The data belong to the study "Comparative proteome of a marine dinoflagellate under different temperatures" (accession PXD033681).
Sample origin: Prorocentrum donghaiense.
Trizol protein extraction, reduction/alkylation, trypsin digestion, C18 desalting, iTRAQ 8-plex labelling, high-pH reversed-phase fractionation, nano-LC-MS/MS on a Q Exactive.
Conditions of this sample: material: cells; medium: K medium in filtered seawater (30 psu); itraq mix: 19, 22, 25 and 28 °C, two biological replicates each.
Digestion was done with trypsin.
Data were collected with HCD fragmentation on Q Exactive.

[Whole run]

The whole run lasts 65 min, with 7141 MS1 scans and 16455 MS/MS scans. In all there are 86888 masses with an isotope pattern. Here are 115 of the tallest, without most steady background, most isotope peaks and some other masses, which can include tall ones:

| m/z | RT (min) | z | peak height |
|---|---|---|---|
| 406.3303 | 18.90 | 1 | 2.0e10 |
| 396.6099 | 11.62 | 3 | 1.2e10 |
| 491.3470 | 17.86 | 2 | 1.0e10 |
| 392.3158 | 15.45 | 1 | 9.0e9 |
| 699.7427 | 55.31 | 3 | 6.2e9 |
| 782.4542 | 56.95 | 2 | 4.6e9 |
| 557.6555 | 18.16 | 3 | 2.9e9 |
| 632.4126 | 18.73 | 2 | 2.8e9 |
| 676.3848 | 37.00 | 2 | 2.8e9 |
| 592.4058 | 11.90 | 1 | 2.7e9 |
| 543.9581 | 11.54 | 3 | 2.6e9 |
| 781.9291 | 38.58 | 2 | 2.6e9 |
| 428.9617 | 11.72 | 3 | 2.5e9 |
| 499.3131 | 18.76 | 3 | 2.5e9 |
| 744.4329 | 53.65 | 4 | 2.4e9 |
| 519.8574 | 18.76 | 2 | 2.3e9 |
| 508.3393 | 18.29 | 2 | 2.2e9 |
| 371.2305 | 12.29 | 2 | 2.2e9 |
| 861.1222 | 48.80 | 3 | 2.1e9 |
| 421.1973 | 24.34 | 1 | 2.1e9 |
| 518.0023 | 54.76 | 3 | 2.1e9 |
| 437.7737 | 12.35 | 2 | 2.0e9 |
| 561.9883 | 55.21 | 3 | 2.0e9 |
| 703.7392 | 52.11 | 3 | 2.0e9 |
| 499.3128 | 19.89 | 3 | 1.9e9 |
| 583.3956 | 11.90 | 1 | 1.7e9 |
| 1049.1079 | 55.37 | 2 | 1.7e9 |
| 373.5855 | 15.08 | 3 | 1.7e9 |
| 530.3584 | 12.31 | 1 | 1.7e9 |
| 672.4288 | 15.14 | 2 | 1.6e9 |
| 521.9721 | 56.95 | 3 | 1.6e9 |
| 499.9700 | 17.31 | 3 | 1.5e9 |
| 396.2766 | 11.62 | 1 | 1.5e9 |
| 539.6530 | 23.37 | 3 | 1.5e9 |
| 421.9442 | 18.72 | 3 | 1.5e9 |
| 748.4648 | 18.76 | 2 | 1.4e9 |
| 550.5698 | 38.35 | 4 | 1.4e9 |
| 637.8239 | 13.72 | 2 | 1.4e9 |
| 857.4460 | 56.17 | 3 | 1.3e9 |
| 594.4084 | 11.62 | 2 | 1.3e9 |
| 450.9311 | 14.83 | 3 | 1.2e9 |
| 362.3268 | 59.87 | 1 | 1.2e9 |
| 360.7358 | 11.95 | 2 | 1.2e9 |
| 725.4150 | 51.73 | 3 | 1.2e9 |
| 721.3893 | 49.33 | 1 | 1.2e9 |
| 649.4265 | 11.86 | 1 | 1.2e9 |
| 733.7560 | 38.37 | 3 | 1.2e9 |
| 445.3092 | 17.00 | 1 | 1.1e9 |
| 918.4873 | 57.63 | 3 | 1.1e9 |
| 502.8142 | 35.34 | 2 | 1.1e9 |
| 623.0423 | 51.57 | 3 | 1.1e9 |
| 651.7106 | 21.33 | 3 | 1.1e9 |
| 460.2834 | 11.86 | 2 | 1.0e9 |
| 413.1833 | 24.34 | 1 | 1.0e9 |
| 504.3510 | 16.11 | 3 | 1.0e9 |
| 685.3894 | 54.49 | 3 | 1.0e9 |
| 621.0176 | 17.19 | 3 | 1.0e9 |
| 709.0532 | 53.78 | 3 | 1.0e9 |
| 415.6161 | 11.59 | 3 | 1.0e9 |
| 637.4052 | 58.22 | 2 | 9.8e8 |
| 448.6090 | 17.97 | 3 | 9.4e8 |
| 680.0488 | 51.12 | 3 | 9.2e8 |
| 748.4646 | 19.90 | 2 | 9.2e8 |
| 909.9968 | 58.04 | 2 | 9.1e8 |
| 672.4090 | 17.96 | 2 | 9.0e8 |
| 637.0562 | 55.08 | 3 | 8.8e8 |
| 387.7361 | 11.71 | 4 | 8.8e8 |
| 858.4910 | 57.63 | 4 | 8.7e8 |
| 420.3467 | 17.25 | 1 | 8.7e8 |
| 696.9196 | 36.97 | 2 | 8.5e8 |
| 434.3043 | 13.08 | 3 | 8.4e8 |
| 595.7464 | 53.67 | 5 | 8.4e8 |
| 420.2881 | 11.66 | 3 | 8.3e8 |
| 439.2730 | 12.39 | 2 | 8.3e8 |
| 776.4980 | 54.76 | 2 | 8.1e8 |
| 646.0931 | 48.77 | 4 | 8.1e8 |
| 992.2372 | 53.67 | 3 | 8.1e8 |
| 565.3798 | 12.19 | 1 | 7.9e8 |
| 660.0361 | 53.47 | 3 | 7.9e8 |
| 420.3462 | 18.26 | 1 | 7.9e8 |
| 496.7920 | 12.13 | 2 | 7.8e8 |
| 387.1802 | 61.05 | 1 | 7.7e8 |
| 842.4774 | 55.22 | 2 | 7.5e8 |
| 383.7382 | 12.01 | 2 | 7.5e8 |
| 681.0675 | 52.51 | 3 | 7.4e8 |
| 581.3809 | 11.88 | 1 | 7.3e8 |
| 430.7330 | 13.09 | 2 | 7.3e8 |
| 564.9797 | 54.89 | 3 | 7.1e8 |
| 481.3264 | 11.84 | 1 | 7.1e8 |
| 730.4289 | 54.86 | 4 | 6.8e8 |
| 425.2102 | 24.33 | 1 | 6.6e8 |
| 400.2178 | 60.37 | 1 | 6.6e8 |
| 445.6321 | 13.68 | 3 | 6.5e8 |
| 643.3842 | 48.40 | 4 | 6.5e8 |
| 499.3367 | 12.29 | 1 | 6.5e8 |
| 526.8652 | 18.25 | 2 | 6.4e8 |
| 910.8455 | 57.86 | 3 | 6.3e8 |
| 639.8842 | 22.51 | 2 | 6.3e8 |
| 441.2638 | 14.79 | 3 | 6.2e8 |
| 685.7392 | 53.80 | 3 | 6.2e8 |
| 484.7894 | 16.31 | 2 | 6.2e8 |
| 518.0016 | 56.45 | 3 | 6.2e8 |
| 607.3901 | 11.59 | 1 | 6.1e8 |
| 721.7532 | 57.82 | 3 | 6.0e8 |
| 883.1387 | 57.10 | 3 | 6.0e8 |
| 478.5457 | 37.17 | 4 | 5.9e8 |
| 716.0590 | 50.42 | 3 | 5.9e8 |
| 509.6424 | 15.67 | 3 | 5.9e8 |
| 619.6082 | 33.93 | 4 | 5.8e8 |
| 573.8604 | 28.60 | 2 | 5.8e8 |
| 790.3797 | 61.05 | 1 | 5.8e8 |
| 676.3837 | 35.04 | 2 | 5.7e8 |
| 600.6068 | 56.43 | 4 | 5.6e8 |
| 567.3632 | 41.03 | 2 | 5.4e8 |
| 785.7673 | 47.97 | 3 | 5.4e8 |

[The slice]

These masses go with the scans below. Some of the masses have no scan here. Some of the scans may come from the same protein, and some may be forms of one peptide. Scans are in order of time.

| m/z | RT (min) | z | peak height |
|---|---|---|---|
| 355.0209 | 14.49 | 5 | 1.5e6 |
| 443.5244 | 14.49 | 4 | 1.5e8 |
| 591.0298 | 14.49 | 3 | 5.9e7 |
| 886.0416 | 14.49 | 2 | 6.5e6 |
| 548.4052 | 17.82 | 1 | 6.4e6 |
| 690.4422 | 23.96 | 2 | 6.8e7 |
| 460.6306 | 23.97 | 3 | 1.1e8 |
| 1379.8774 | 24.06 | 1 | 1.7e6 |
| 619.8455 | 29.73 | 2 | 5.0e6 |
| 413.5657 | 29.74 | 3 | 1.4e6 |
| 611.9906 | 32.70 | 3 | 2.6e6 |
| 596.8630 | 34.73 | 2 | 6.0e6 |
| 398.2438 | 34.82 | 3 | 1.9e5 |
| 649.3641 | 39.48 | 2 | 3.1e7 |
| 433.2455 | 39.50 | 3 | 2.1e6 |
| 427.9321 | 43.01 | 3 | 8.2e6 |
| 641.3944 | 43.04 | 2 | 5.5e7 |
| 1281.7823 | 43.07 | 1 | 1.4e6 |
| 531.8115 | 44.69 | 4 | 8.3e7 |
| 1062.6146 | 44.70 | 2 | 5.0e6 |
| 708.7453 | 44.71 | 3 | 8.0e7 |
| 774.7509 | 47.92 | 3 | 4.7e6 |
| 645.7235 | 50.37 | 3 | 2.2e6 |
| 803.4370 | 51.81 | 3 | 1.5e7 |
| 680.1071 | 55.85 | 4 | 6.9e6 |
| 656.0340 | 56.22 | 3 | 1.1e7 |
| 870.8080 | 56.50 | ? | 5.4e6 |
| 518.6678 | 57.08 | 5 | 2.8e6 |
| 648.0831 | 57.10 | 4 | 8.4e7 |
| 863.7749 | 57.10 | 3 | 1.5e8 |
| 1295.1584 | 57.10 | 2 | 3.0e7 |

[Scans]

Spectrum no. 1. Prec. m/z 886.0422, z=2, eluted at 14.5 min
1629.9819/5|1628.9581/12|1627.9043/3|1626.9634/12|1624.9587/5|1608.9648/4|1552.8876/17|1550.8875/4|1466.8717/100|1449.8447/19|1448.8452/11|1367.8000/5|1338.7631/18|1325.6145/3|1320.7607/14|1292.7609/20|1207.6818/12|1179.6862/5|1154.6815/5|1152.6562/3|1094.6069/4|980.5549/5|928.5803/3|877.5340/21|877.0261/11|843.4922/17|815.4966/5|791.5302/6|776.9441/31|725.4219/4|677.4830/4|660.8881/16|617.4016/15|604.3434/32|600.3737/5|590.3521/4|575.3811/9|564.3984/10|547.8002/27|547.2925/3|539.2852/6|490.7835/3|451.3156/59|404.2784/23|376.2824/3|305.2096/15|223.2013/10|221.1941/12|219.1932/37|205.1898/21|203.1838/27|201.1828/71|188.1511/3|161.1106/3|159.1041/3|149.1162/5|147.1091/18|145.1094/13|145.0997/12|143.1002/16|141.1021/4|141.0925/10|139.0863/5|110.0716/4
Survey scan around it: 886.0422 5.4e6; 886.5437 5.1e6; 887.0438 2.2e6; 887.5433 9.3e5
Annotation: 451.3156 is y1; 604.3434 is b8²⁺; 547.8002 is b7²⁺; 404.2784 is b1; 877.5340 is parent-NH3²⁺; 1292.7609 is y8-H2O; 843.4922 is b5; 660.8881 is b9²⁺; 617.4016 is b3; 305.2096 is intact tag; 1320.7607 is b9; 1207.6818 is b8; 877.0261 is parent-H2O²⁺; 564.3984 is y2; 539.2852 is b7-NH3²⁺; 791.5302 is y4; 1179.6862 is a8; 600.3737 is b3-NH3; 1154.6815 is y7; 980.5549 is b6; 1367.8000 is y9; 815.4966 is a5; 110.0716 is imm H; 1094.6069 is b7; 677.4830 is y3; 928.5803 is y5; 376.2824 is a1; 490.7835 is b6²⁺
Top candidate: [+304.2054]-VGRPEHNLIK[+304.2054] [very high]
Protein: 50S ribosomal protein L2, chloroplastic (PCOR1329_LOCUS20141, A0ABN9REY6, Prorocentrum cordatum)

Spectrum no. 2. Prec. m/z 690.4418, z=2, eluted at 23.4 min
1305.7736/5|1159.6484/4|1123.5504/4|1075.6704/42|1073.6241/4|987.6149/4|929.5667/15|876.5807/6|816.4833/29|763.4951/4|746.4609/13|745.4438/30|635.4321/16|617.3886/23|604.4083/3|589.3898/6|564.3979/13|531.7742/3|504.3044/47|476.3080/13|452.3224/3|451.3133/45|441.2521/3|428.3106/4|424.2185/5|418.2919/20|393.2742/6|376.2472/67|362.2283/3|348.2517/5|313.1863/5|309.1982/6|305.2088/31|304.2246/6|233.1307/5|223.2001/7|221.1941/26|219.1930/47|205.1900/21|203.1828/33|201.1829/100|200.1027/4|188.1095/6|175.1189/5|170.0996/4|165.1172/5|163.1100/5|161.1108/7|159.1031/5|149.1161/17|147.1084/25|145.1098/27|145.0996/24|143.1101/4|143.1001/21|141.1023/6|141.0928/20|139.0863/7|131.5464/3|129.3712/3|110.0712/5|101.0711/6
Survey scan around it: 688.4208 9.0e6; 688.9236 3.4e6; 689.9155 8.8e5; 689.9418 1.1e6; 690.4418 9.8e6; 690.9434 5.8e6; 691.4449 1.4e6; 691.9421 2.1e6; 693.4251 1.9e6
Annotation: 376.2472 is b1; 504.3044 is b2; 451.3133 is y1; 305.2088 is intact tag; 745.4438 is b4; 816.4833 is b5; 617.3886 is b3; 635.4321 is y3; 929.5667 is b6; 564.3979 is y2; 476.3080 is a2; 746.4609 is y4-NH3; 101.0711 is imm Q; 589.3898 is a3; 876.5807 is y5; 313.1863 is int LQA; 348.2517 is a1; 987.6149 is y6-NH3; 763.4951 is y4
Top candidate: [+304.2054]-AQLQALK[+304.2054] [very high]
Protein: Uncharacterized protein (PCOR1329_LOCUS4977, A0ABN9PQQ2, Prorocentrum cordatum)

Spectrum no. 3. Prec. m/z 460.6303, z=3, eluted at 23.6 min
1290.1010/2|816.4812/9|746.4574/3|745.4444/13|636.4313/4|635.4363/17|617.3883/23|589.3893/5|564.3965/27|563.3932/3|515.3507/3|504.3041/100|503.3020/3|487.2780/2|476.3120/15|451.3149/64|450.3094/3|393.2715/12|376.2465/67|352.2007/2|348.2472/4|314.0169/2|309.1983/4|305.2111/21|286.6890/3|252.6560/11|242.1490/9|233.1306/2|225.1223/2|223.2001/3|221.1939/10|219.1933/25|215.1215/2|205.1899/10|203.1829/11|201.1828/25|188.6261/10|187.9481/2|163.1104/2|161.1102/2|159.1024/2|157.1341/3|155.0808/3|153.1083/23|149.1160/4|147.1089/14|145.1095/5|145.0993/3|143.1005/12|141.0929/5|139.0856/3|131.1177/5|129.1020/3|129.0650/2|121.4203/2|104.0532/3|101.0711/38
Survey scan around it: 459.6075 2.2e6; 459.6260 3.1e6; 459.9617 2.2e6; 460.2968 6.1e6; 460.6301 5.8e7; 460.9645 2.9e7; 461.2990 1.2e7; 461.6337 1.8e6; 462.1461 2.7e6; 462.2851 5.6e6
Same neutral mass as scan 2, at another charge and at about the same time. Shared peaks include scan 2's b1, b2, b3, b4, b5, y1, y2 and y3.
Annotation: 504.3041 is b2; 376.2465 is b1; 451.3149 is y1; 101.0711 is imm Q; 564.3965 is y2; 617.3883 is b3; 305.2111 is intact tag; 635.4363 is y3; 476.3120 is a2; 745.4444 is b4; 242.1490 is int QL; 816.4812 is b5; 589.3893 is a3; 487.2780 is b2-NH3
Top candidate: [+304.2054]-AQLQALK[+304.2054] [very high]
Protein: Uncharacterized protein (PCOR1329_LOCUS4977, A0ABN9PQQ2, Prorocentrum cordatum)

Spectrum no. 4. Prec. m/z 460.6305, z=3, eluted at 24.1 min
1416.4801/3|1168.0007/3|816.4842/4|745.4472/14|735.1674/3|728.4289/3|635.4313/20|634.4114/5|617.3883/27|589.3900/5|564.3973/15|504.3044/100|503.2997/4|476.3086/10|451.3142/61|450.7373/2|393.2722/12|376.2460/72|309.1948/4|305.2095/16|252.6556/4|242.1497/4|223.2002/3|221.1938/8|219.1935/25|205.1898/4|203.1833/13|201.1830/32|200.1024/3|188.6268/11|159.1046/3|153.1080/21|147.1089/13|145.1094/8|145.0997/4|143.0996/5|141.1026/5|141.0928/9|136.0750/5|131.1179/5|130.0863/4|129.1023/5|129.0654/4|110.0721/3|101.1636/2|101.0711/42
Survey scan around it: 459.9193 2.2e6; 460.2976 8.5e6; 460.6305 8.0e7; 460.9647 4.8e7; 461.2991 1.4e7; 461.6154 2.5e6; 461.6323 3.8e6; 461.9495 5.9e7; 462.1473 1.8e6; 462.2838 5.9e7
Same precursor as scan 3. Recurring here: that scan's b1, b2, b3, b4, b5, y1, y2 and y3.
Annotation: 504.3044 is b2; 376.2460 is b1; 451.3142 is y1; 101.0711 is imm Q; 617.3883 is b3; 635.4313 is y3; 305.2095 is intact tag; 564.3973 is y2; 745.4472 is b4; 476.3086 is a2; 589.3900 is a3; 816.4842 is b5; 242.1497 is int QL; 200.1024 is int QA
Top candidate: [+304.2054]-AQLQALK[+304.2054] [very high]
Protein: Uncharacterized protein (PCOR1329_LOCUS4977, A0ABN9PQQ2, Prorocentrum cordatum)

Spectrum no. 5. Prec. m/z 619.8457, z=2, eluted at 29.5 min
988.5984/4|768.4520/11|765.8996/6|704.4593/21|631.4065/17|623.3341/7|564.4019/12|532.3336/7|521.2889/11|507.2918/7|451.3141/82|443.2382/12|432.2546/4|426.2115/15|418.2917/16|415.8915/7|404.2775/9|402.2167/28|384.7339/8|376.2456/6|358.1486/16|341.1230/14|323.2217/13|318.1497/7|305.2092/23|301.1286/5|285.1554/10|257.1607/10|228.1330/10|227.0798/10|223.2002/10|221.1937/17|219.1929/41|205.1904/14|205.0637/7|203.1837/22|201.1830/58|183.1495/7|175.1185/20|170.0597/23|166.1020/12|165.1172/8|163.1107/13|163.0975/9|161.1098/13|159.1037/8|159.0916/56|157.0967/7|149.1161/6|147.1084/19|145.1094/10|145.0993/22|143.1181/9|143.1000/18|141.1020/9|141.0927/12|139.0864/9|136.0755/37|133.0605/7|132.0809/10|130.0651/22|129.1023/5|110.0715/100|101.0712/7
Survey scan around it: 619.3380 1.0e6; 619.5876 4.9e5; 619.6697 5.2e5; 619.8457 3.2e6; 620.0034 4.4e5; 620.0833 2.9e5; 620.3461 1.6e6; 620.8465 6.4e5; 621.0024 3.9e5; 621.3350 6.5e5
Annotation: 451.3141 is y1; 159.0916 is imm W; 305.2092 is intact tag; 704.4593 is y4-CH4SO; 358.1486 is b4; 564.4019 is y2; 768.4520 is y4; 384.7339 is y4²⁺; 301.1286 is b3; 988.5984 is y8-CH4SO
Top candidate: WGGGIM[+15.9949]GIK[+304.2054] [very high]
Protein: 60S ribosomal protein L7a (PCOR1329_LOCUS27655, A0ABN9S9E2, Prorocentrum cordatum)

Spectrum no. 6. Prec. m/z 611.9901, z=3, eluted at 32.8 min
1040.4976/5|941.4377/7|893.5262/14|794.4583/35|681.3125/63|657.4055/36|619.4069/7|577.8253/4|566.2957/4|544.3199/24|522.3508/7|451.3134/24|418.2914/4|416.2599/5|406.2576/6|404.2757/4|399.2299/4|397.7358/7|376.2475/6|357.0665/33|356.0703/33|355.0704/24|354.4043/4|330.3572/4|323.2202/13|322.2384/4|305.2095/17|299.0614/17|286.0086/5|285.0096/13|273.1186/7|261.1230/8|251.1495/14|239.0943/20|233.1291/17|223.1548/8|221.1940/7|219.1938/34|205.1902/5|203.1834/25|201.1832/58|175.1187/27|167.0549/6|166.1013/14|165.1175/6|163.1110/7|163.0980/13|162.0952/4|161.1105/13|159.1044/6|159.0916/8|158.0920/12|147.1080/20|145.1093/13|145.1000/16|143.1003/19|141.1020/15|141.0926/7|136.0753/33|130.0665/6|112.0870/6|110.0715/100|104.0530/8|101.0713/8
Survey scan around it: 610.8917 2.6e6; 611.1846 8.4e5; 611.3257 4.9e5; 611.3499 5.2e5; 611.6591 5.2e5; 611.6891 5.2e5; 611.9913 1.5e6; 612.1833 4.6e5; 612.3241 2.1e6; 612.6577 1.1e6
Annotation: 110.0715 is imm H; 681.3125 is b3; 657.4055 is y6; 794.4583 is y7; 136.0753 is imm Y; 175.1187 is y1; 544.3199 is y5; 305.2095 is intact tag; 893.5262 is y8; 158.0920 is y1-NH3; 101.0713 is imm Q; 397.7358 is y7²⁺; 941.4377 is b5; 406.2576 is b1; 112.0870 is imm R-NH3; 416.2599 is y4; 1040.4976 is b6; 399.2299 is y4-NH3; 566.2957 is b2
Top candidate: [+304.2054]-TC[+57.0215]DPYVHIQLGAR [very high]
Protein: C2 domain-containing protein (PCOR1329_LOCUS72341, A0ABN9X0Q9, Prorocentrum cordatum)

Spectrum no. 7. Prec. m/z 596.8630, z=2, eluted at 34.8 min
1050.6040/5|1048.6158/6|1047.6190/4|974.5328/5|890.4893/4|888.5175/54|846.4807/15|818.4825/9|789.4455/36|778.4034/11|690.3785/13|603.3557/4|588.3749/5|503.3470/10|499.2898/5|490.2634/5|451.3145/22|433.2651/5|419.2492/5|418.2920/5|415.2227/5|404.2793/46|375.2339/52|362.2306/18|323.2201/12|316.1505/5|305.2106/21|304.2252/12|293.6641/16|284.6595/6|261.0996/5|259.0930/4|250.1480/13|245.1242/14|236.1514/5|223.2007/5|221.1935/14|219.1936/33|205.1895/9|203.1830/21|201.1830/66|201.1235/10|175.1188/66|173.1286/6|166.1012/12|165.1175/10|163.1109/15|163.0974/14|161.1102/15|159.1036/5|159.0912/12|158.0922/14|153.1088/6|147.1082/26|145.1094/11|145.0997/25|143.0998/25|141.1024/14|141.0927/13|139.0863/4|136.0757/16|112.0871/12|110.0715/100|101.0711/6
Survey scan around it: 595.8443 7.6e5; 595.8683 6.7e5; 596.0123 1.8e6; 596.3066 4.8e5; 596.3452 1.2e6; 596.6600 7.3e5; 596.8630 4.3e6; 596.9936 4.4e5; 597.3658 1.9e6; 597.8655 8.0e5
Annotation: 175.1188 is y1; 375.2339 is y3; 404.2793 is b1; 789.4455 is y7; 305.2106 is intact tag; 293.6641 is y5-NH3²⁺; 245.1242 is y2-NH3; 158.0922 is y1-NH3; 690.3785 is y6; 112.0871 is imm R-NH3; 503.3470 is b2; 818.4825 is b5; 490.2634 is y4; 316.1505 is int SID; 603.3557 is y5
Top candidate: [+304.2054]-VVSIDLSR [high]
Protein: Uncharacterized protein (PCOR1329_LOCUS77212, A0ABN9XNP5, Prorocentrum cordatum)

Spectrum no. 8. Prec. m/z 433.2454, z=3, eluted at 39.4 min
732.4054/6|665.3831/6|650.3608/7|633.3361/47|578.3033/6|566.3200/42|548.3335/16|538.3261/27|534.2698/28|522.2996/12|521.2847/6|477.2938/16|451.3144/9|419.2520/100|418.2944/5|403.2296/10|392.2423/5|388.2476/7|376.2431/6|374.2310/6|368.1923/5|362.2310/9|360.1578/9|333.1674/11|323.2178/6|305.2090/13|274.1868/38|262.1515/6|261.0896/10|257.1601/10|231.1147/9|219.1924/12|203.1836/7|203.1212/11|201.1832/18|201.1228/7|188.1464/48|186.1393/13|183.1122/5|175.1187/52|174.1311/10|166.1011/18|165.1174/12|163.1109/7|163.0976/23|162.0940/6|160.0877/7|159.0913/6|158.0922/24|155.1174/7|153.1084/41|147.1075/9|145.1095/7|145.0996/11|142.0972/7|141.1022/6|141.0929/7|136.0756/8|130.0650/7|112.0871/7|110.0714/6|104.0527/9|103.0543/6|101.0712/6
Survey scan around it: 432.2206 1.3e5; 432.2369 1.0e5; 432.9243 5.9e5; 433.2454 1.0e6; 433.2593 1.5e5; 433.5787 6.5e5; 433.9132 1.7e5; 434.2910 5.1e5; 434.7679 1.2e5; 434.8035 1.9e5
Annotation: 419.2520 is b1; 175.1187 is y1; 633.3361 is y5; 566.3200 is b2; 274.1868 is y2; 534.2698 is y4; 538.3261 is a2; 158.0922 is y1-NH3; 203.1212 is int VM-CO; 403.2296 is y3; 261.0896 is int ME; 257.1601 is y2-NH3; 104.0527 is imm M; 231.1147 is int VM; 360.1578 is int VME; 112.0871 is imm R-NH3; 665.3831 is b3; 732.4054 is y6
Top candidate: [+304.2054]-NFVVMEVR [very high]
Protein: B30.2/SPRY domain-containing protein (PCOR1329_LOCUS33903, A0ABN9SZ08, Prorocentrum cordatum)

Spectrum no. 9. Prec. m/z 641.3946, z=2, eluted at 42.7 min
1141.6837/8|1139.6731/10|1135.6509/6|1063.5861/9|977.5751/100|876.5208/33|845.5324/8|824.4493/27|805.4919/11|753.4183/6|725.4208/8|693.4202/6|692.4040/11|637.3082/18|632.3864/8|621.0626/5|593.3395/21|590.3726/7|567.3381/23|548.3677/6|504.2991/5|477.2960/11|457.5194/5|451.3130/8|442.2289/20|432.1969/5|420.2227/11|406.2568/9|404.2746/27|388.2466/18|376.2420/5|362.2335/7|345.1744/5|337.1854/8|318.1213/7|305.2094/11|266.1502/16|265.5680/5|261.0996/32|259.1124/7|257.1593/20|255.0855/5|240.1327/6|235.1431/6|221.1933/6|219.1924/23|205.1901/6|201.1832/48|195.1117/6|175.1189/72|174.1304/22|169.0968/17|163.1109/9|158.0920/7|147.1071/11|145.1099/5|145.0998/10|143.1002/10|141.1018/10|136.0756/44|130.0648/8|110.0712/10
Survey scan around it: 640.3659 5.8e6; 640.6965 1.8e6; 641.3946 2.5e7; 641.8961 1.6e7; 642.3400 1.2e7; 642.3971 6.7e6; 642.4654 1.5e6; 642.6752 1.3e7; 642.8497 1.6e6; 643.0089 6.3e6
Annotation: 175.1189 is y1; 136.0756 is imm Y; 876.5208 is y8; 593.3395 is y5; 257.1593 is y2-NH3; 477.2960 is b2; 420.2227 is y3-NH3; 305.2094 is intact tag; 692.4040 is y6; 805.4919 is y7; 406.2568 is b1; 632.3864 is parent-H2O²⁺; 845.5324 is b6; 590.3726 is b3; 158.0920 is y1-NH3
Top candidate: [+304.2054]-TALVGVYVR [very high]
Protein: a variant or close relative of DUF6815 domain-containing protein (PCOR1329_LOCUS55103, A0ABN9V6D5, Prorocentrum cordatum)

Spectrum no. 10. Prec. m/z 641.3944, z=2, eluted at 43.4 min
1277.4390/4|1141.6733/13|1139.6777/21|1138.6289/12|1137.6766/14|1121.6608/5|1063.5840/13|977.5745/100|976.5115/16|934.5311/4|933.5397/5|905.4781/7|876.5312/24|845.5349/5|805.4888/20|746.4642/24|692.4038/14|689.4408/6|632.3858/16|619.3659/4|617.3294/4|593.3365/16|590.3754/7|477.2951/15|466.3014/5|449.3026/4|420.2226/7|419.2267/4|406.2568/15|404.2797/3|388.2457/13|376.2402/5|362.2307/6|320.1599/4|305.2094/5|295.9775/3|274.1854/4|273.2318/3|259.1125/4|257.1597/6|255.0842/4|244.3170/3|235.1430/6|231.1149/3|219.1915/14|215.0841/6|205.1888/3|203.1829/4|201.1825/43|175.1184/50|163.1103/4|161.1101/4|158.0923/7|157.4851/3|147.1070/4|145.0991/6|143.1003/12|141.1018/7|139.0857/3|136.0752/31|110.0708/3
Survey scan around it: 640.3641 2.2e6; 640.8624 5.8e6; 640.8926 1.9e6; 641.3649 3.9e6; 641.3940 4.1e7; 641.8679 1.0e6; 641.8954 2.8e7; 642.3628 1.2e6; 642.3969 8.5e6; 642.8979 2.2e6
Same precursor as scan 9. The peaks in common include scan 9's b2, b3, b6, y1, y5, y6, y7 and y8.
Annotation: 175.1184 is y1; 136.0752 is imm Y; 876.5312 is y8; 746.4642 is b5; 805.4888 is y7; 632.3858 is parent-H2O²⁺; 593.3365 is y5; 477.2951 is b2; 406.2568 is b1; 692.4038 is y6; 158.0923 is y1-NH3; 590.3754 is b3; 420.2226 is y3-NH3; 689.4408 is b4; 257.1597 is y2-NH3; 305.2094 is intact tag; 845.5349 is b6; 320.1599 is int GVY; 419.2267 is int VGVY; 449.3026 is a2; 274.1854 is y2
Top candidate: [+304.2054]-TALVGVYVR [very high]
Protein: a variant or close relative of DUF6815 domain-containing protein (PCOR1329_LOCUS55103, A0ABN9V6D5, Prorocentrum cordatum)

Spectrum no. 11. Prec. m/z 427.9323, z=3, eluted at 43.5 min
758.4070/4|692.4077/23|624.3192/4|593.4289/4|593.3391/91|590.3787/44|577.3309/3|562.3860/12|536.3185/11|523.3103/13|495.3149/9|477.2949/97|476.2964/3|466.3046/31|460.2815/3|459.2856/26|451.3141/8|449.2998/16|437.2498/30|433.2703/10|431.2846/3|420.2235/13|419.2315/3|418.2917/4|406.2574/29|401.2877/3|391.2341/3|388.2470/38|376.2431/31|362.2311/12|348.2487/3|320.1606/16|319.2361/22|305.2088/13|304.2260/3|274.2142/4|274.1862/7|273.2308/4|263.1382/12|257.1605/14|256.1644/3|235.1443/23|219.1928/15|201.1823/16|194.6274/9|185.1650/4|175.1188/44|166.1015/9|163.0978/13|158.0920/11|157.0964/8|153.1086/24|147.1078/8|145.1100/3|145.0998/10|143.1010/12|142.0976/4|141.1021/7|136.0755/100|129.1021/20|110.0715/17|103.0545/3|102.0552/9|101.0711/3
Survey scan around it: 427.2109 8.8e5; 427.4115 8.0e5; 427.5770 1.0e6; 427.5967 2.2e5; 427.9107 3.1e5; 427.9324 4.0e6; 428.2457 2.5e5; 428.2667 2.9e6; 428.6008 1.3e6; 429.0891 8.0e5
The same neutral mass as scan 9, at another charge. Shared peaks include that scan's b1, b2, b3, y1, y5 and y6.
Annotation: 136.0755 is imm Y; 477.2949 is b2; 593.3391 is y5; 175.1188 is y1; 590.3787 is b3; 437.2498 is y3; 406.2574 is b1; 459.2856 is b2-H2O; 235.1443 is int VY-CO; 692.4077 is y6; 129.1021 is int VG-CO; 320.1606 is int GVY; 449.2998 is a2; 257.1605 is y2-NH3; 420.2235 is y3-NH3; 562.3860 is a3; 263.1382 is int VY; 536.3185 is y4; 158.0920 is y1-NH3; 157.0964 is int VG; 274.1862 is y2; 256.1644 is int VGV
Top candidate: [+304.2054]-TALVGVYVR [very high]
Protein: a variant or close relative of DUF6815 domain-containing protein (PCOR1329_LOCUS55103, A0ABN9V6D5, Prorocentrum cordatum)

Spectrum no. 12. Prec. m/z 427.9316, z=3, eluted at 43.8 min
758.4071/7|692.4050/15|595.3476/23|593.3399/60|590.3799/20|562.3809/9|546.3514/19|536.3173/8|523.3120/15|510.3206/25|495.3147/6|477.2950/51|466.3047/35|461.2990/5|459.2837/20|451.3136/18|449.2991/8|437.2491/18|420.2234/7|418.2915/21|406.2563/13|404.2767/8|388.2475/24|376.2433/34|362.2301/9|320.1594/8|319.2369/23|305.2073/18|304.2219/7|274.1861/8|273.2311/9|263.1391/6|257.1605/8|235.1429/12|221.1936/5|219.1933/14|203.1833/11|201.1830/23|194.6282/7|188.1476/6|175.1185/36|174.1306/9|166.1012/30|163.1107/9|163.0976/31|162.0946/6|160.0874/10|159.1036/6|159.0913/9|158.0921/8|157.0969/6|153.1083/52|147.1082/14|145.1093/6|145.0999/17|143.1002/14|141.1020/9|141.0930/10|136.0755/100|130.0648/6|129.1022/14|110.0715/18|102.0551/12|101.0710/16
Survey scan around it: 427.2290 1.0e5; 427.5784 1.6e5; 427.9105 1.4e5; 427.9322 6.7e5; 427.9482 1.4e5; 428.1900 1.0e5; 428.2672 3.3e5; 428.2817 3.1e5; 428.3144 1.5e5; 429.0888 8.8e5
Same neutral mass as scan 10, in a different charge state and at about the same time. The peaks in common include that scan's b1, b2, b3, y1, y2, y5 and y6.
Annotation: 136.0755 is imm Y; 593.3399 is y5; 477.2950 is b2; 175.1185 is y1; 590.3799 is b3; 459.2837 is b2-H2O; 437.2491 is y3; 692.4050 is y6; 406.2563 is b1; 562.3809 is a3; 257.1605 is y2-NH3; 320.1594 is int GVY; 449.2991 is a2; 158.0921 is y1-NH3; 536.3173 is y4; 274.1861 is y2; 420.2234 is y3-NH3
Top candidate: [+304.2054]-TALVGVYVR [very high]
Protein: a variant or close relative of DUF6815 domain-containing protein (PCOR1329_LOCUS55103, A0ABN9V6D5, Prorocentrum cordatum)

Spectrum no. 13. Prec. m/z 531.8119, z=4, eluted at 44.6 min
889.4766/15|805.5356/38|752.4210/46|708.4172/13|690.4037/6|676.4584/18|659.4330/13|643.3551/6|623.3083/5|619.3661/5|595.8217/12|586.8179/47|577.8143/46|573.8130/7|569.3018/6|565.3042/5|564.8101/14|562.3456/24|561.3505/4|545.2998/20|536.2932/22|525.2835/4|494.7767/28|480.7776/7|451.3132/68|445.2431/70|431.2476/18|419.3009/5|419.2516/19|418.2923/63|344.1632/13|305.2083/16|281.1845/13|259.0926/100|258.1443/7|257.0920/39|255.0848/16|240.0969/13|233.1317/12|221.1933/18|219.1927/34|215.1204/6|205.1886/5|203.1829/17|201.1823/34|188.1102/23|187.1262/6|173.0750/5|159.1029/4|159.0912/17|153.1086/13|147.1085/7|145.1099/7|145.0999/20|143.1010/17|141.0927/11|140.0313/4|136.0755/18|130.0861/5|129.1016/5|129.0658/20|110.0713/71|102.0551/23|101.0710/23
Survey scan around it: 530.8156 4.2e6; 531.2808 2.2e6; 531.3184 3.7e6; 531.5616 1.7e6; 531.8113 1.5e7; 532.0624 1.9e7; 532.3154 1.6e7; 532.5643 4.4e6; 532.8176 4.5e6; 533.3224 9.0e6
Annotation: 110.0713 is imm H; 445.2431 is b5²⁺; 451.3132 is y1; 586.8179 is b8-H2O²⁺; 752.4210 is b4; 494.7767 is b6²⁺; 562.3456 is y2-NH3; 101.0710 is imm Q; 102.0551 is imm E; 536.2932 is b7-H2O²⁺; 545.2998 is b7²⁺; 136.0755 is imm Y; 305.2083 is intact tag; 889.4766 is b5; 708.4172 is y3; 595.8217 is b8²⁺; 690.4037 is y3-H2O; 643.3551 is b9-H2O²⁺
Top candidate: [+304.2054]-YGLNHVTTLIEQK[+304.2054] [very high]
Protein: a variant or close relative of 60S ribosomal protein L7a (PCOR1329_LOCUS27655, A0ABN9S9E2, Prorocentrum cordatum)

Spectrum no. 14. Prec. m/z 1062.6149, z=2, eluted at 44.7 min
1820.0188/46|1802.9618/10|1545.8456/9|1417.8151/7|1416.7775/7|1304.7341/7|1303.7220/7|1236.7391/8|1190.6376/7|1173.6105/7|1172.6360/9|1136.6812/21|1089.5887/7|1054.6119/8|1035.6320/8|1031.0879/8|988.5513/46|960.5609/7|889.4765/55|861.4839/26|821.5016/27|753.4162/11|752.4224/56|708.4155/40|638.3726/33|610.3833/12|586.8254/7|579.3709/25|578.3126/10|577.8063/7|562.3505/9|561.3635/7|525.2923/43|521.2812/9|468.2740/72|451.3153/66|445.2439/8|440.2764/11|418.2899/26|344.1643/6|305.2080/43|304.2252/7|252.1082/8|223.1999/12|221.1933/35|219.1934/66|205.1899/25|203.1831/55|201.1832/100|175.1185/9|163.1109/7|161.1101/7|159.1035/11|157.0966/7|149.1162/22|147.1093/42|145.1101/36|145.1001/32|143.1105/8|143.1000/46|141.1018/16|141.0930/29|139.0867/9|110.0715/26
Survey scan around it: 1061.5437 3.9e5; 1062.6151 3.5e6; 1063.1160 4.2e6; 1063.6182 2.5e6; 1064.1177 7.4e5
The same neutral mass as scan 13, in a different charge state and at about the same time. Shared peaks include scan 13's b4, b5, y1 and y3.
Annotation: 468.2740 is b1; 451.3153 is y1; 752.4224 is b4; 889.4765 is b5; 988.5513 is b6; 525.2923 is b2; 305.2080 is intact tag; 708.4155 is y3; 638.3726 is b3; 821.5016 is y4; 861.4839 is a5; 110.0715 is imm H; 579.3709 is y2; 1136.6812 is y7; 610.3833 is a3; 440.2764 is a1; 1172.6360 is b8-H2O; 562.3505 is y2-NH3; 1545.8456 is b11; 1035.6320 is y6; 252.1082 is int NH; 1304.7341 is b9+i; 1173.6105 is b8-NH3; 1089.5887 is b7; 1190.6376 is b8; 1303.7220 is b9; 561.3635 is y2-H2O; 586.8254 is b8-H2O²⁺
Top candidate: [+304.2054]-YGLNHVTTLIEQK[+304.2054] [very high]
Protein: a variant or close relative of 60S ribosomal protein L7a (PCOR1329_LOCUS27655, A0ABN9S9E2, Prorocentrum cordatum)

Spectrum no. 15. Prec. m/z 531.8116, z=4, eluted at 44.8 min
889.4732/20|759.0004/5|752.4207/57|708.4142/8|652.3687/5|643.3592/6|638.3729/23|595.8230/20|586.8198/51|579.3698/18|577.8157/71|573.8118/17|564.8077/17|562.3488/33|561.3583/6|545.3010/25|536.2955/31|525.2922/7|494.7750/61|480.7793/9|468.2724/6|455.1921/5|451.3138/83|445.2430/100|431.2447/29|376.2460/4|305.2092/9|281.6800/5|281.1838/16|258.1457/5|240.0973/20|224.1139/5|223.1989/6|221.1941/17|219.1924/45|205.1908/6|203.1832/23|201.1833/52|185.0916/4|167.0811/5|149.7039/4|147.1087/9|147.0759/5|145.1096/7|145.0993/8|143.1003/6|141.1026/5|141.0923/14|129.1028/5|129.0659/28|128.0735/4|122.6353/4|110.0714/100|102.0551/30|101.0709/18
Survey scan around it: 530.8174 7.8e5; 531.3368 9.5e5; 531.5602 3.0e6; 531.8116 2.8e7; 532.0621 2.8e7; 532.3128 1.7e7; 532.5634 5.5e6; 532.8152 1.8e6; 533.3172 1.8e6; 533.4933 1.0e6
Same precursor as scan 13 and at about the same time. Recurring here: that scan's b4, b5, b5²⁺, b6²⁺, b7²⁺, b8²⁺, y1 and y3.
Annotation: 110.0714 is imm H; 445.2430 is b5²⁺; 451.3138 is y1; 494.7750 is b6²⁺; 752.4207 is b4; 586.8198 is b8-H2O²⁺; 562.3488 is y2-NH3; 536.2955 is b7-H2O²⁺; 102.0551 is imm E; 545.3010 is b7²⁺; 638.3729 is b3; 889.4732 is b5; 595.8230 is b8²⁺; 101.0709 is imm Q; 579.3698 is y2; 305.2092 is intact tag; 708.4142 is y3; 525.2922 is b2; 468.2724 is b1; 643.3592 is b9-H2O²⁺; 561.3583 is y2-H2O; 652.3687 is b9²⁺; 281.6800 is y2-NH3²⁺
Top candidate: [+304.2054]-YGLNHVTTLIEQK[+304.2054] [very high]
Protein: a variant or close relative of 60S ribosomal protein L7a (PCOR1329_LOCUS27655, A0ABN9S9E2, Prorocentrum cordatum)

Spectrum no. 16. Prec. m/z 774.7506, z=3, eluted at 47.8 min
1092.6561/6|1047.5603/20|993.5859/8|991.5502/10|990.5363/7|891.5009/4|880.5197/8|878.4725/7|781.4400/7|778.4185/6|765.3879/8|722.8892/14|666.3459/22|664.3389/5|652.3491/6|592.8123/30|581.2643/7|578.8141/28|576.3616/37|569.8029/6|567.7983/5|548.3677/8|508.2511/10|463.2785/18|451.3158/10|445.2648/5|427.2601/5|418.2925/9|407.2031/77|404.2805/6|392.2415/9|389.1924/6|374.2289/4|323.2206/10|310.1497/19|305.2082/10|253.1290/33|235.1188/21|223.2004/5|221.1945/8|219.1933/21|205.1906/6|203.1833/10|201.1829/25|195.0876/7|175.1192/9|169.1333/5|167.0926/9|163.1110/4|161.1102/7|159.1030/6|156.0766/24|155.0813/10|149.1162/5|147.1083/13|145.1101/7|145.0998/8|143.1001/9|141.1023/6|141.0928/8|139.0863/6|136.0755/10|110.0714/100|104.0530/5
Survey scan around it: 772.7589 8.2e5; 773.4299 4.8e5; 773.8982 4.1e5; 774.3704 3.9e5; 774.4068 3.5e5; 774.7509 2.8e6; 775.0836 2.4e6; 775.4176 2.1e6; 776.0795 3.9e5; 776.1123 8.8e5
Annotation: 110.0714 is imm H; 407.2031 is y4; 576.3616 is b3; 253.1290 is y2; 592.8123 is b9²⁺; 156.0766 is y1; 666.3459 is b10²⁺; 235.1188 is y2-H2O; 1047.5603 is b8; 310.1497 is y3; 463.2785 is b2; 722.8892 is b11²⁺; 508.2511 is y5; 155.0813 is int PG; 991.5502 is y10; 392.2415 is b1; 167.0926 is int GH-CO; 765.3879 is y8; 548.3677 is a3; 990.5363 is b7; 878.4725 is y9; 195.0876 is int GH; 389.1924 is y4-H2O; 664.3389 is y7; 445.2648 is b2-H2O
Top candidate: [+304.2054]-SALPTTDGHFLITGVTPGPH [very high]
Protein: ER membrane protein complex subunit 7 beta-sandwich domain-containing protein (PCOR1329_LOCUS78257, A0ABN9XMX5, Prorocentrum cordatum)

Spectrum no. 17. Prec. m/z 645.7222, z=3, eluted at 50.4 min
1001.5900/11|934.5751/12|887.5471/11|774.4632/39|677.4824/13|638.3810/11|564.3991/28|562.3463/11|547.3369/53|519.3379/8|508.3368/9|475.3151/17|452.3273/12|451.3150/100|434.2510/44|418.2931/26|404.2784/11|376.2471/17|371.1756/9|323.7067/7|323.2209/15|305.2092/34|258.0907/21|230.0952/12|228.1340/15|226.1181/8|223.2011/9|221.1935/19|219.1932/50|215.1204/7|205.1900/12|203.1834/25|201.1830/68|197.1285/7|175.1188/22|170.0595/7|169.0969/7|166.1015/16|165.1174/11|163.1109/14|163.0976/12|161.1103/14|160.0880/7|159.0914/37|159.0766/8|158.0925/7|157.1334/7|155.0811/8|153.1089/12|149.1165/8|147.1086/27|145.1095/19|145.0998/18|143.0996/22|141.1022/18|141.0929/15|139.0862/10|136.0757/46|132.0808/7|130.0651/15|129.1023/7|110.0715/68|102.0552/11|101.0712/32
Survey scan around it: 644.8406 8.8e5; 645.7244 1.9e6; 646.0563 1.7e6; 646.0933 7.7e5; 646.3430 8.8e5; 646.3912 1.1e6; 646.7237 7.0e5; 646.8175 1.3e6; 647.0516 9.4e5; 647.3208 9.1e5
Annotation: 451.3150 is y1; 547.3369 is b2; 434.2510 is b1; 774.4632 is b4; 305.2092 is intact tag; 101.0712 is imm Q; 564.3991 is y2; 677.4824 is y3; 102.0552 is imm E; 887.5471 is b5; 1001.5900 is b6; 371.1756 is int PC[+57.0215]L; 519.3379 is a2
Top candidate: [+304.2054]-EIVQLNPC[+57.0215]LIK[+304.2054] [very high]
Protein: PseI/NeuA/B-like domain-containing protein (PCOR1329_LOCUS67639, A0ABN9WID4, Prorocentrum cordatum)

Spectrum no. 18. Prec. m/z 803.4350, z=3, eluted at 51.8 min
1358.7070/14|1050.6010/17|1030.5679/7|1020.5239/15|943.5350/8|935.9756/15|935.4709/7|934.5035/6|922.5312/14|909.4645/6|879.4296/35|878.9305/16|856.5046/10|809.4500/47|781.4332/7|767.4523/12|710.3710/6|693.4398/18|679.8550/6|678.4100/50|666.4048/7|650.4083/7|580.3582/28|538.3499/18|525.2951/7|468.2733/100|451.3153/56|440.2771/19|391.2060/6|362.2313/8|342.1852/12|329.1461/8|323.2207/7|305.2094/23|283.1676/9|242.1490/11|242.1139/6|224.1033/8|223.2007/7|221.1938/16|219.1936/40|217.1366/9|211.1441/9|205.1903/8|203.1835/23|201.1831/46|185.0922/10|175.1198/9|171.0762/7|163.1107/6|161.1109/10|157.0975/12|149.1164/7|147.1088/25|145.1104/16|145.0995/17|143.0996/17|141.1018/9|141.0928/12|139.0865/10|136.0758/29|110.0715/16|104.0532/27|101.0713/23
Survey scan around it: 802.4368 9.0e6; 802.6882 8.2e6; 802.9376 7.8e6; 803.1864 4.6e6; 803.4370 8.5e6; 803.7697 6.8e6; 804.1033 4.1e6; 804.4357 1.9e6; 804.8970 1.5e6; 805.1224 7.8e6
Annotation: 468.2733 is b1; 451.3153 is y1; 678.4100 is b3; 809.4500 is b4; 136.0758 is imm Y; 580.3582 is y2; 104.0532 is imm M; 101.0713 is imm Q; 305.2094 is intact tag; 440.2771 is a1; 693.4398 is y3; 1050.6010 is b6; 1358.7070 is y10; 922.5312 is b5; 157.0975 is int PS-CO; 342.1852 is int PLM; 242.1490 is int LQ; 856.5046 is y4; 185.0922 is int PS; 211.1441 is int PL; 329.1461 is int PSGS; 224.1033 is int PSG-H2O; 943.5350 is y5; 650.4083 is a3; 1030.5679 is y6; 679.8550 is y10²⁺; 242.1139 is int PSG
Top candidate: [+304.2054]-YPLMLQPSGSSSYLEK[+304.2054] [very high]
Protein: ER membrane protein complex subunit 7 beta-sandwich domain-containing protein (PCOR1329_LOCUS78257, A0ABN9XMX5, Prorocentrum cordatum)

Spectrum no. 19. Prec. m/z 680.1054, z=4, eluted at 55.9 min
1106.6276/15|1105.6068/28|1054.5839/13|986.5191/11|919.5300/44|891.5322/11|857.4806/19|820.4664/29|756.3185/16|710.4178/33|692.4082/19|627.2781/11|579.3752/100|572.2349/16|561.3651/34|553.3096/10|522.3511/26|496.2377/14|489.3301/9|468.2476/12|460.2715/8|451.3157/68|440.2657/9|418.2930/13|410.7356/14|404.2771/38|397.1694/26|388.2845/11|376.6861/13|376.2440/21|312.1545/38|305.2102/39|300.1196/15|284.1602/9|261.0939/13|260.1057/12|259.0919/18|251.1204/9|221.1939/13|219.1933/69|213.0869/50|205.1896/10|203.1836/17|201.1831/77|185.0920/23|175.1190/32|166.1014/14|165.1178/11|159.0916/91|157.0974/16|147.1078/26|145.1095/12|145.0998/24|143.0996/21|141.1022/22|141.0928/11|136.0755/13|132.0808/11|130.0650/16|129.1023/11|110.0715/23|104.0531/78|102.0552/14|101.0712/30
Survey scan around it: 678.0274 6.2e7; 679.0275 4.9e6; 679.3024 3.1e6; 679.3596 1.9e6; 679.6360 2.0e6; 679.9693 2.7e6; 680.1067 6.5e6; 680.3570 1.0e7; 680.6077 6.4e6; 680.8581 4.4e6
Annotation: 579.3752 is y3; 159.0916 is imm W; 104.0531 is imm M; 451.3157 is y1; 919.5300 is b6; 305.2102 is intact tag; 312.1545 is int PDV; 561.3651 is b3; 710.4178 is y4; 101.0712 is imm Q; 820.4664 is b5; 1105.6068 is b7; 522.3511 is y2; 397.1694 is int PSPD; 692.4082 is b4; 857.4806 is y5; 572.2349 is int PDVME; 300.1196 is int SPD; 102.0552 is imm E; 496.2377 is int PSPDV; 410.7356 is b5²⁺; 260.1057 is int AGM; 986.5191 is y6; 627.2781 is int PSPDVM; 891.5322 is a6; 553.3096 is b7²⁺; 460.2715 is b6²⁺
Top candidate: K[+304.2054]AGMQVWPSPDVMEFMGAK[+304.2054] [very high]
Protein: DUF6815 domain-containing protein (PCOR1329_LOCUS55103, A0ABN9V6D5, Prorocentrum cordatum)

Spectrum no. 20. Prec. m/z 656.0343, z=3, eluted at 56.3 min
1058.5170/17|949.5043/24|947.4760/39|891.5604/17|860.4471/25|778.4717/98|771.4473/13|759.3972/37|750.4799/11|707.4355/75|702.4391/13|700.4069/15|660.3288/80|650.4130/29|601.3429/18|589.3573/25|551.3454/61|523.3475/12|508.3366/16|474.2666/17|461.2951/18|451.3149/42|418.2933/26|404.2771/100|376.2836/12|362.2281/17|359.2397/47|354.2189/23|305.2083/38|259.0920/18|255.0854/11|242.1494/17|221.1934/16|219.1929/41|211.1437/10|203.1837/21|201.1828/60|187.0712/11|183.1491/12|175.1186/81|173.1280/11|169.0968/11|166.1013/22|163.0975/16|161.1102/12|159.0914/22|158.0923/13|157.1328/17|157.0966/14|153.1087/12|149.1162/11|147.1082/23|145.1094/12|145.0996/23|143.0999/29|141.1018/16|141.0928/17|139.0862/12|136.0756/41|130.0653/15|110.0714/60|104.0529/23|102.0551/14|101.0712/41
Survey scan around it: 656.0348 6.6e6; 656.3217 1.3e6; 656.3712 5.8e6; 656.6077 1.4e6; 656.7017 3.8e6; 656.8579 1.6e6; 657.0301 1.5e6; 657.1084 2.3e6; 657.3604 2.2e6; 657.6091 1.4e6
Annotation: 778.4717 is y6; 707.4355 is y5; 451.3149 is y1; 101.0712 is imm Q; 650.4130 is y4; 949.5043 is b6; 354.2189 is y5²⁺
Top candidate: [+304.2054]-TSN[+0.9840]RQGPAAAGGAAK[+304.2054] [very low] / [+304.2054]-TSNRQ[+0.9840]GPAAAGGAAK[+304.2054] [very low]
Protein: Uncharacterized protein (PCOR1329_LOCUS77212, A0ABN9XNP5, Prorocentrum cordatum), if the peptide is right

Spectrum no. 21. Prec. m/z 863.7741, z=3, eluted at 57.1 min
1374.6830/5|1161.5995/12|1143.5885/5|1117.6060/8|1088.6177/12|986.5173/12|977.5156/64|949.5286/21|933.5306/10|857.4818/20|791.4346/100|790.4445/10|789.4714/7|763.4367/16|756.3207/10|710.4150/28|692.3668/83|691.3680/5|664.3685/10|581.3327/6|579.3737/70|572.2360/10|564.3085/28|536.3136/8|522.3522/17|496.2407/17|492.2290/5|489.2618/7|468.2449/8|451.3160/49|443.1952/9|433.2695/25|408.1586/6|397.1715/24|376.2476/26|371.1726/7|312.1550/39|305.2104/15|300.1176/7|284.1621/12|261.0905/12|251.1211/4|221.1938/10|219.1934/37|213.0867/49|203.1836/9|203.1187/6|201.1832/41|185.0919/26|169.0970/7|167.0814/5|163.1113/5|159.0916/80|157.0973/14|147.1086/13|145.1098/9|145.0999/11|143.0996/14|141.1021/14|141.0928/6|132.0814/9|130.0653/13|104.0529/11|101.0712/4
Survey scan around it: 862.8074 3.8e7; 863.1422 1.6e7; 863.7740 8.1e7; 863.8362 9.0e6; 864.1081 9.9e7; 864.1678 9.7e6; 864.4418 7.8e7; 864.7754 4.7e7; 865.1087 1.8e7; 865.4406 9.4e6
Relative to scan 19, the neutral mass is about 128.09 Da lighter. Shared peaks include that scan's y1, y2, y3, y4, y5 and y6. Moved by the same mass: scan 19's b3 to 433.2695 (b2 here), b4 to 564.3085 (b3 here), b5 to 692.3668 (b4 here), b6 to 791.4346 (b5 here), b7 to 977.5156 (b6 here).
Annotation: 791.4346 is b5; 692.3668 is b4; 159.0916 is imm W; 579.3737 is y3; 977.5156 is b6; 451.3160 is y1; 213.0867 is int PD; 312.1550 is int PDV; 710.4150 is y4; 564.3085 is b3; 185.0919 is int PS; 376.2476 is b1; 433.2695 is b2; 397.1715 is int PSPD; 857.4818 is y5; 522.3522 is y2; 496.2407 is int PSPDV; 763.4367 is a5; 305.2104 is intact tag; 157.0973 is int PS-CO; 1161.5995 is b8; 261.0905 is int ME; 986.5173 is y6; 104.0529 is imm M; 572.2360 is int PDVME; 664.3685 is a4; 443.1952 is int PDVM; 536.3136 is a3; 371.1726 is int WPS; 300.1176 is int SPD; 408.1586 is int MEF; 167.0814 is int PS-H2O; 1143.5885 is b8-H2O; 101.0712 is imm Q
Top candidate: [+304.2054]-AGMQVWPSPDVMEFMGAK[+304.2054] [very high]
Protein: DUF6815 domain-containing protein (PCOR1329_LOCUS55103, A0ABN9V6D5, Prorocentrum cordatum)

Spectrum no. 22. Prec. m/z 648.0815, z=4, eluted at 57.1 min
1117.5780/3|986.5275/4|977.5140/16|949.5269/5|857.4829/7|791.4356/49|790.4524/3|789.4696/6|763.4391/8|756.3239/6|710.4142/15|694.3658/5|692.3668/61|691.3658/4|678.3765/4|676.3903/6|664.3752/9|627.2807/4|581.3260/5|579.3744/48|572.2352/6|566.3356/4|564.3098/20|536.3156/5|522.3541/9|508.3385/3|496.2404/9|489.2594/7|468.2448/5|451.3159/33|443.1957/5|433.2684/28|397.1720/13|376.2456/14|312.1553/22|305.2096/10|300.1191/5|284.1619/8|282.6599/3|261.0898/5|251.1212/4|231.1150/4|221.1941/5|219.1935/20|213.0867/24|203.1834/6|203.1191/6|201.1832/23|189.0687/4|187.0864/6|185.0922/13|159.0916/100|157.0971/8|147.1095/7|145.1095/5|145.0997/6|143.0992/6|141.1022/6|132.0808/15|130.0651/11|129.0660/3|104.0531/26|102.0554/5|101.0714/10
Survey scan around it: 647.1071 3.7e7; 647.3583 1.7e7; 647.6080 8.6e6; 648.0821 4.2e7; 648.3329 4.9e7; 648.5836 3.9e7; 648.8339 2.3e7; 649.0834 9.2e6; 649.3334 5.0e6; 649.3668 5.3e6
The same neutral mass as scan 21, in a different charge state and at about the same time. The peaks in common include scan 21's b5, b6, y1, y2, y3, y4, y5 and y6.
Annotation: 159.0916 is imm W; 692.3668 is b4; 791.4356 is b5; 579.3744 is y3; 451.3159 is y1; 433.2684 is b2; 104.0531 is imm M; 213.0867 is int PD; 312.1553 is int PDV; 564.3098 is b3; 977.5140 is b6; 710.4142 is y4; 376.2456 is b1; 185.0922 is int PS; 397.1720 is int PSPD; 101.0714 is imm Q; 305.2096 is intact tag; 496.2404 is int PSPDV; 664.3752 is a4; 522.3541 is y2; 157.0971 is int PS-CO; 763.4391 is a5; 857.4829 is y5; 203.1191 is int VM-CO; 572.2352 is int PDVME; 300.1191 is int SPD; 261.0898 is int ME; 536.3156 is a3; 102.0554 is imm E; 443.1957 is int PDVM; 986.5275 is y6; 189.0687 is int GM; 231.1150 is int VM; 627.2807 is int PSPDVM; 129.0660 is int GA
Top candidate: [+304.2054]-AGMQVWPSPDVMEFMGAK[+304.2054] [very high]
Protein: DUF6815 domain-containing protein (PCOR1329_LOCUS55103, A0ABN9V6D5, Prorocentrum cordatum)

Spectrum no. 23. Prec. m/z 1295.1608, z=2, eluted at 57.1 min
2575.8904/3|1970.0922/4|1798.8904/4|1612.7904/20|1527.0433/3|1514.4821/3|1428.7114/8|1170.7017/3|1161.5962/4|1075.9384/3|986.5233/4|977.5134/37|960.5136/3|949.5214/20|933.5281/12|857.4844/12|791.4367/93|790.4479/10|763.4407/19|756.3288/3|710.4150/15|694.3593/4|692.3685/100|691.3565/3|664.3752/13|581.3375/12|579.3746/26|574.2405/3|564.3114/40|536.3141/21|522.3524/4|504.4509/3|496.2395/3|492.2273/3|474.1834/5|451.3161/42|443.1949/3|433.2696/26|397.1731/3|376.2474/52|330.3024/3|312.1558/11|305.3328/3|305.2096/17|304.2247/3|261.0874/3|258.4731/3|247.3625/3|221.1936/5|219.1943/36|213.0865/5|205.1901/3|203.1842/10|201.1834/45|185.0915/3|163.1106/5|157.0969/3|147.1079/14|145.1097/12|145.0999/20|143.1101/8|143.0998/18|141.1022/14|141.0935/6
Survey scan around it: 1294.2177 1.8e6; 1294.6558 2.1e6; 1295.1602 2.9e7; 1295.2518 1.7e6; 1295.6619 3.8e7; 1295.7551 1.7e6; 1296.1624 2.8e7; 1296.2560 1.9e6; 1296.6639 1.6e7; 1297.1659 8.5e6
The same neutral mass as scan 21, at another charge and at about the same time. Shared peaks include scan 21's b6, b8, y1, y2, y3, y4, y5 and y6.
Annotation: 692.3685 is b4; 791.4367 is b5; 376.2474 is b1; 451.3161 is y1; 564.3114 is b3; 977.5134 is b6; 579.3746 is y3; 433.2696 is b2; 536.3141 is a3; 1612.7904 is y12; 949.5214 is a6; 763.4407 is a5; 305.2096 is intact tag; 710.4150 is y4; 664.3752 is a4; 857.4844 is y5; 312.1558 is int PDV; 1428.7114 is y10; 213.0865 is int PD; 986.5233 is y6; 1161.5962 is b8; 522.3524 is y2; 185.0915 is int PS; 397.1731 is int PSPD; 261.0874 is int ME; 496.2395 is int PSPDV; 157.0969 is int PS-CO; 443.1949 is int PDVM
Top candidate: [+304.2054]-AGMQVWPSPDVMEFMGAK[+304.2054] [very high]
Protein: DUF6815 domain-containing protein (PCOR1329_LOCUS55103, A0ABN9V6D5, Prorocentrum cordatum)

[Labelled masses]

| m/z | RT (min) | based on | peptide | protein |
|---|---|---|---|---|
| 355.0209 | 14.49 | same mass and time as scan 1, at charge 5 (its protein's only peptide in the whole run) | [+304.2054]-VGRPEHNLIK[+304.2054] | 50S ribosomal protein L2, chloroplastic (A0ABN9REY6) (rests on one peptide) |
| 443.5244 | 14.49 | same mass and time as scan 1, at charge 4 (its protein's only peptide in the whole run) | [+304.2054]-VGRPEHNLIK[+304.2054] | 50S ribosomal protein L2, chloroplastic (A0ABN9REY6) (rests on one peptide) |
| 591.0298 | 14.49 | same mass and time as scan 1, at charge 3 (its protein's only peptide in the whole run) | [+304.2054]-VGRPEHNLIK[+304.2054] | 50S ribosomal protein L2, chloroplastic (A0ABN9REY6) (rests on one peptide) |
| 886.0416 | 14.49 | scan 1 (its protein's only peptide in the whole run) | [+304.2054]-VGRPEHNLIK[+304.2054] | 50S ribosomal protein L2, chloroplastic (A0ABN9REY6) (rests on one peptide) |
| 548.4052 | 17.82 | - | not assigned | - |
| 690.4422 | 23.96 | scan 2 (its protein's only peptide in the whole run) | [+304.2054]-AQLQALK[+304.2054] | Uncharacterized protein (A0ABN9PQQ2) (rests on one peptide) |
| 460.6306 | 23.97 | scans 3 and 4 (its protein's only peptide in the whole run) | [+304.2054]-AQLQALK[+304.2054] | Uncharacterized protein (A0ABN9PQQ2) (rests on one peptide) |
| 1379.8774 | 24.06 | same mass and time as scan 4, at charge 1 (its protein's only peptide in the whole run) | [+304.2054]-AQLQALK[+304.2054] | Uncharacterized protein (A0ABN9PQQ2) (rests on one peptide) |
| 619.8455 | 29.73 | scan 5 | WGGGIM[+15.9949]GIK[+304.2054] | 60S ribosomal protein L7a (A0ABN9S9E2) |
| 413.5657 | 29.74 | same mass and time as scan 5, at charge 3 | WGGGIM[+15.9949]GIK[+304.2054] | 60S ribosomal protein L7a (A0ABN9S9E2) |
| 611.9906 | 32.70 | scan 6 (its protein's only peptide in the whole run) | [+304.2054]-TC[+57.0215]DPYVHIQLGAR | C2 domain-containing protein (A0ABN9X0Q9) (rests on one peptide) |
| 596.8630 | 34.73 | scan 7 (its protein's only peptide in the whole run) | [+304.2054]-VVSIDLSR | Uncharacterized protein (A0ABN9XNP5) (rests on one peptide) |
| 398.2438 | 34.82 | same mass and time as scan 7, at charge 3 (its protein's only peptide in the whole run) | [+304.2054]-VVSIDLSR | Uncharacterized protein (A0ABN9XNP5) (rests on one peptide) |
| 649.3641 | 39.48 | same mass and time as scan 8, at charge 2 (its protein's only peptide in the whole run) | [+304.2054]-NFVVMEVR | B30.2/SPRY domain-containing protein (A0ABN9SZ08) (rests on one peptide) |
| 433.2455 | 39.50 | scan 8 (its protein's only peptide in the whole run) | [+304.2054]-NFVVMEVR | B30.2/SPRY domain-containing protein (A0ABN9SZ08) (rests on one peptide) |
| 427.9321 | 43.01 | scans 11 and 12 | [+304.2054]-TALVGVYVR | a variant or close relative of DUF6815 domain-containing protein (A0ABN9V6D5) |
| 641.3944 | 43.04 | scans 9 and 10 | [+304.2054]-TALVGVYVR | a variant or close relative of DUF6815 domain-containing protein (A0ABN9V6D5) |
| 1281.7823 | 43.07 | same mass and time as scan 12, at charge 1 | [+304.2054]-TALVGVYVR | a variant or close relative of DUF6815 domain-containing protein (A0ABN9V6D5) |
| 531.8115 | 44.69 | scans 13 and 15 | [+304.2054]-YGLNHVTTLIEQK[+304.2054] | a variant or close relative of 60S ribosomal protein L7a (A0ABN9S9E2) |
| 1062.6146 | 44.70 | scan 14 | [+304.2054]-YGLNHVTTLIEQK[+304.2054] | a variant or close relative of 60S ribosomal protein L7a (A0ABN9S9E2) |
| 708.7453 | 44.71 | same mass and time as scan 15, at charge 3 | [+304.2054]-YGLNHVTTLIEQK[+304.2054] | a variant or close relative of 60S ribosomal protein L7a (A0ABN9S9E2) |
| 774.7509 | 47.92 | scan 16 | [+304.2054]-SALPTTDGHFLITGVTPGPH | ER membrane protein complex subunit 7 beta-sandwich domain-containing protein (A0ABN9XMX5) |
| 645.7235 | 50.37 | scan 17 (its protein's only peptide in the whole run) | [+304.2054]-EIVQLNPC[+57.0215]LIK[+304.2054] | PseI/NeuA/B-like domain-containing protein (A0ABN9WID4) (rests on one peptide) |
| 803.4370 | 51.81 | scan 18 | [+304.2054]-YPLMLQPSGSSSYLEK[+304.2054] | ER membrane protein complex subunit 7 beta-sandwich domain-containing protein (A0ABN9XMX5) |
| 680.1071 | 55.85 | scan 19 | K[+304.2054]AGMQVWPSPDVMEFMGAK[+304.2054] | DUF6815 domain-containing protein (A0ABN9V6D5) |
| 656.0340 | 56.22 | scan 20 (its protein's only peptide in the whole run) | [+304.2054]-TSN[+0.9840]RQGPAAAGGAAK[+304.2054] (only a guess) | Uncharacterized protein (A0ABN9XNP5), if the peptide is right (rests on one peptide) |
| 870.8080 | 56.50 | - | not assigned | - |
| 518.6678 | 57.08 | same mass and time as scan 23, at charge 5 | [+304.2054]-AGMQVWPSPDVMEFMGAK[+304.2054] | DUF6815 domain-containing protein (A0ABN9V6D5) |
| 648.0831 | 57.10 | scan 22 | [+304.2054]-AGMQVWPSPDVMEFMGAK[+304.2054] | DUF6815 domain-containing protein (A0ABN9V6D5) |
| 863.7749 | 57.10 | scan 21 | [+304.2054]-AGMQVWPSPDVMEFMGAK[+304.2054] | DUF6815 domain-containing protein (A0ABN9V6D5) |
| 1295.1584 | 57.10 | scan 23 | [+304.2054]-AGMQVWPSPDVMEFMGAK[+304.2054] | DUF6815 domain-containing protein (A0ABN9V6D5) |

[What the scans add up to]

- Scans 5, 13, 14 and 15: 2 peptides of 60S ribosomal protein L7a (PCOR1329_LOCUS27655, A0ABN9S9E2, Prorocentrum cordatum) or of its close relatives.
- Scans 9, 10, 11, 12, 19, 21, 22 and 23: 3 peptides of DUF6815 domain-containing protein (PCOR1329_LOCUS55103, A0ABN9V6D5, Prorocentrum cordatum) or of its close relatives.
- Scans 16 and 18: 2 peptides of ER membrane protein complex subunit 7 beta-sandwich domain-containing protein (PCOR1329_LOCUS78257, A0ABN9XMX5, Prorocentrum cordatum). These scans cover residues 92-111 and 156-171 of its 226 residues.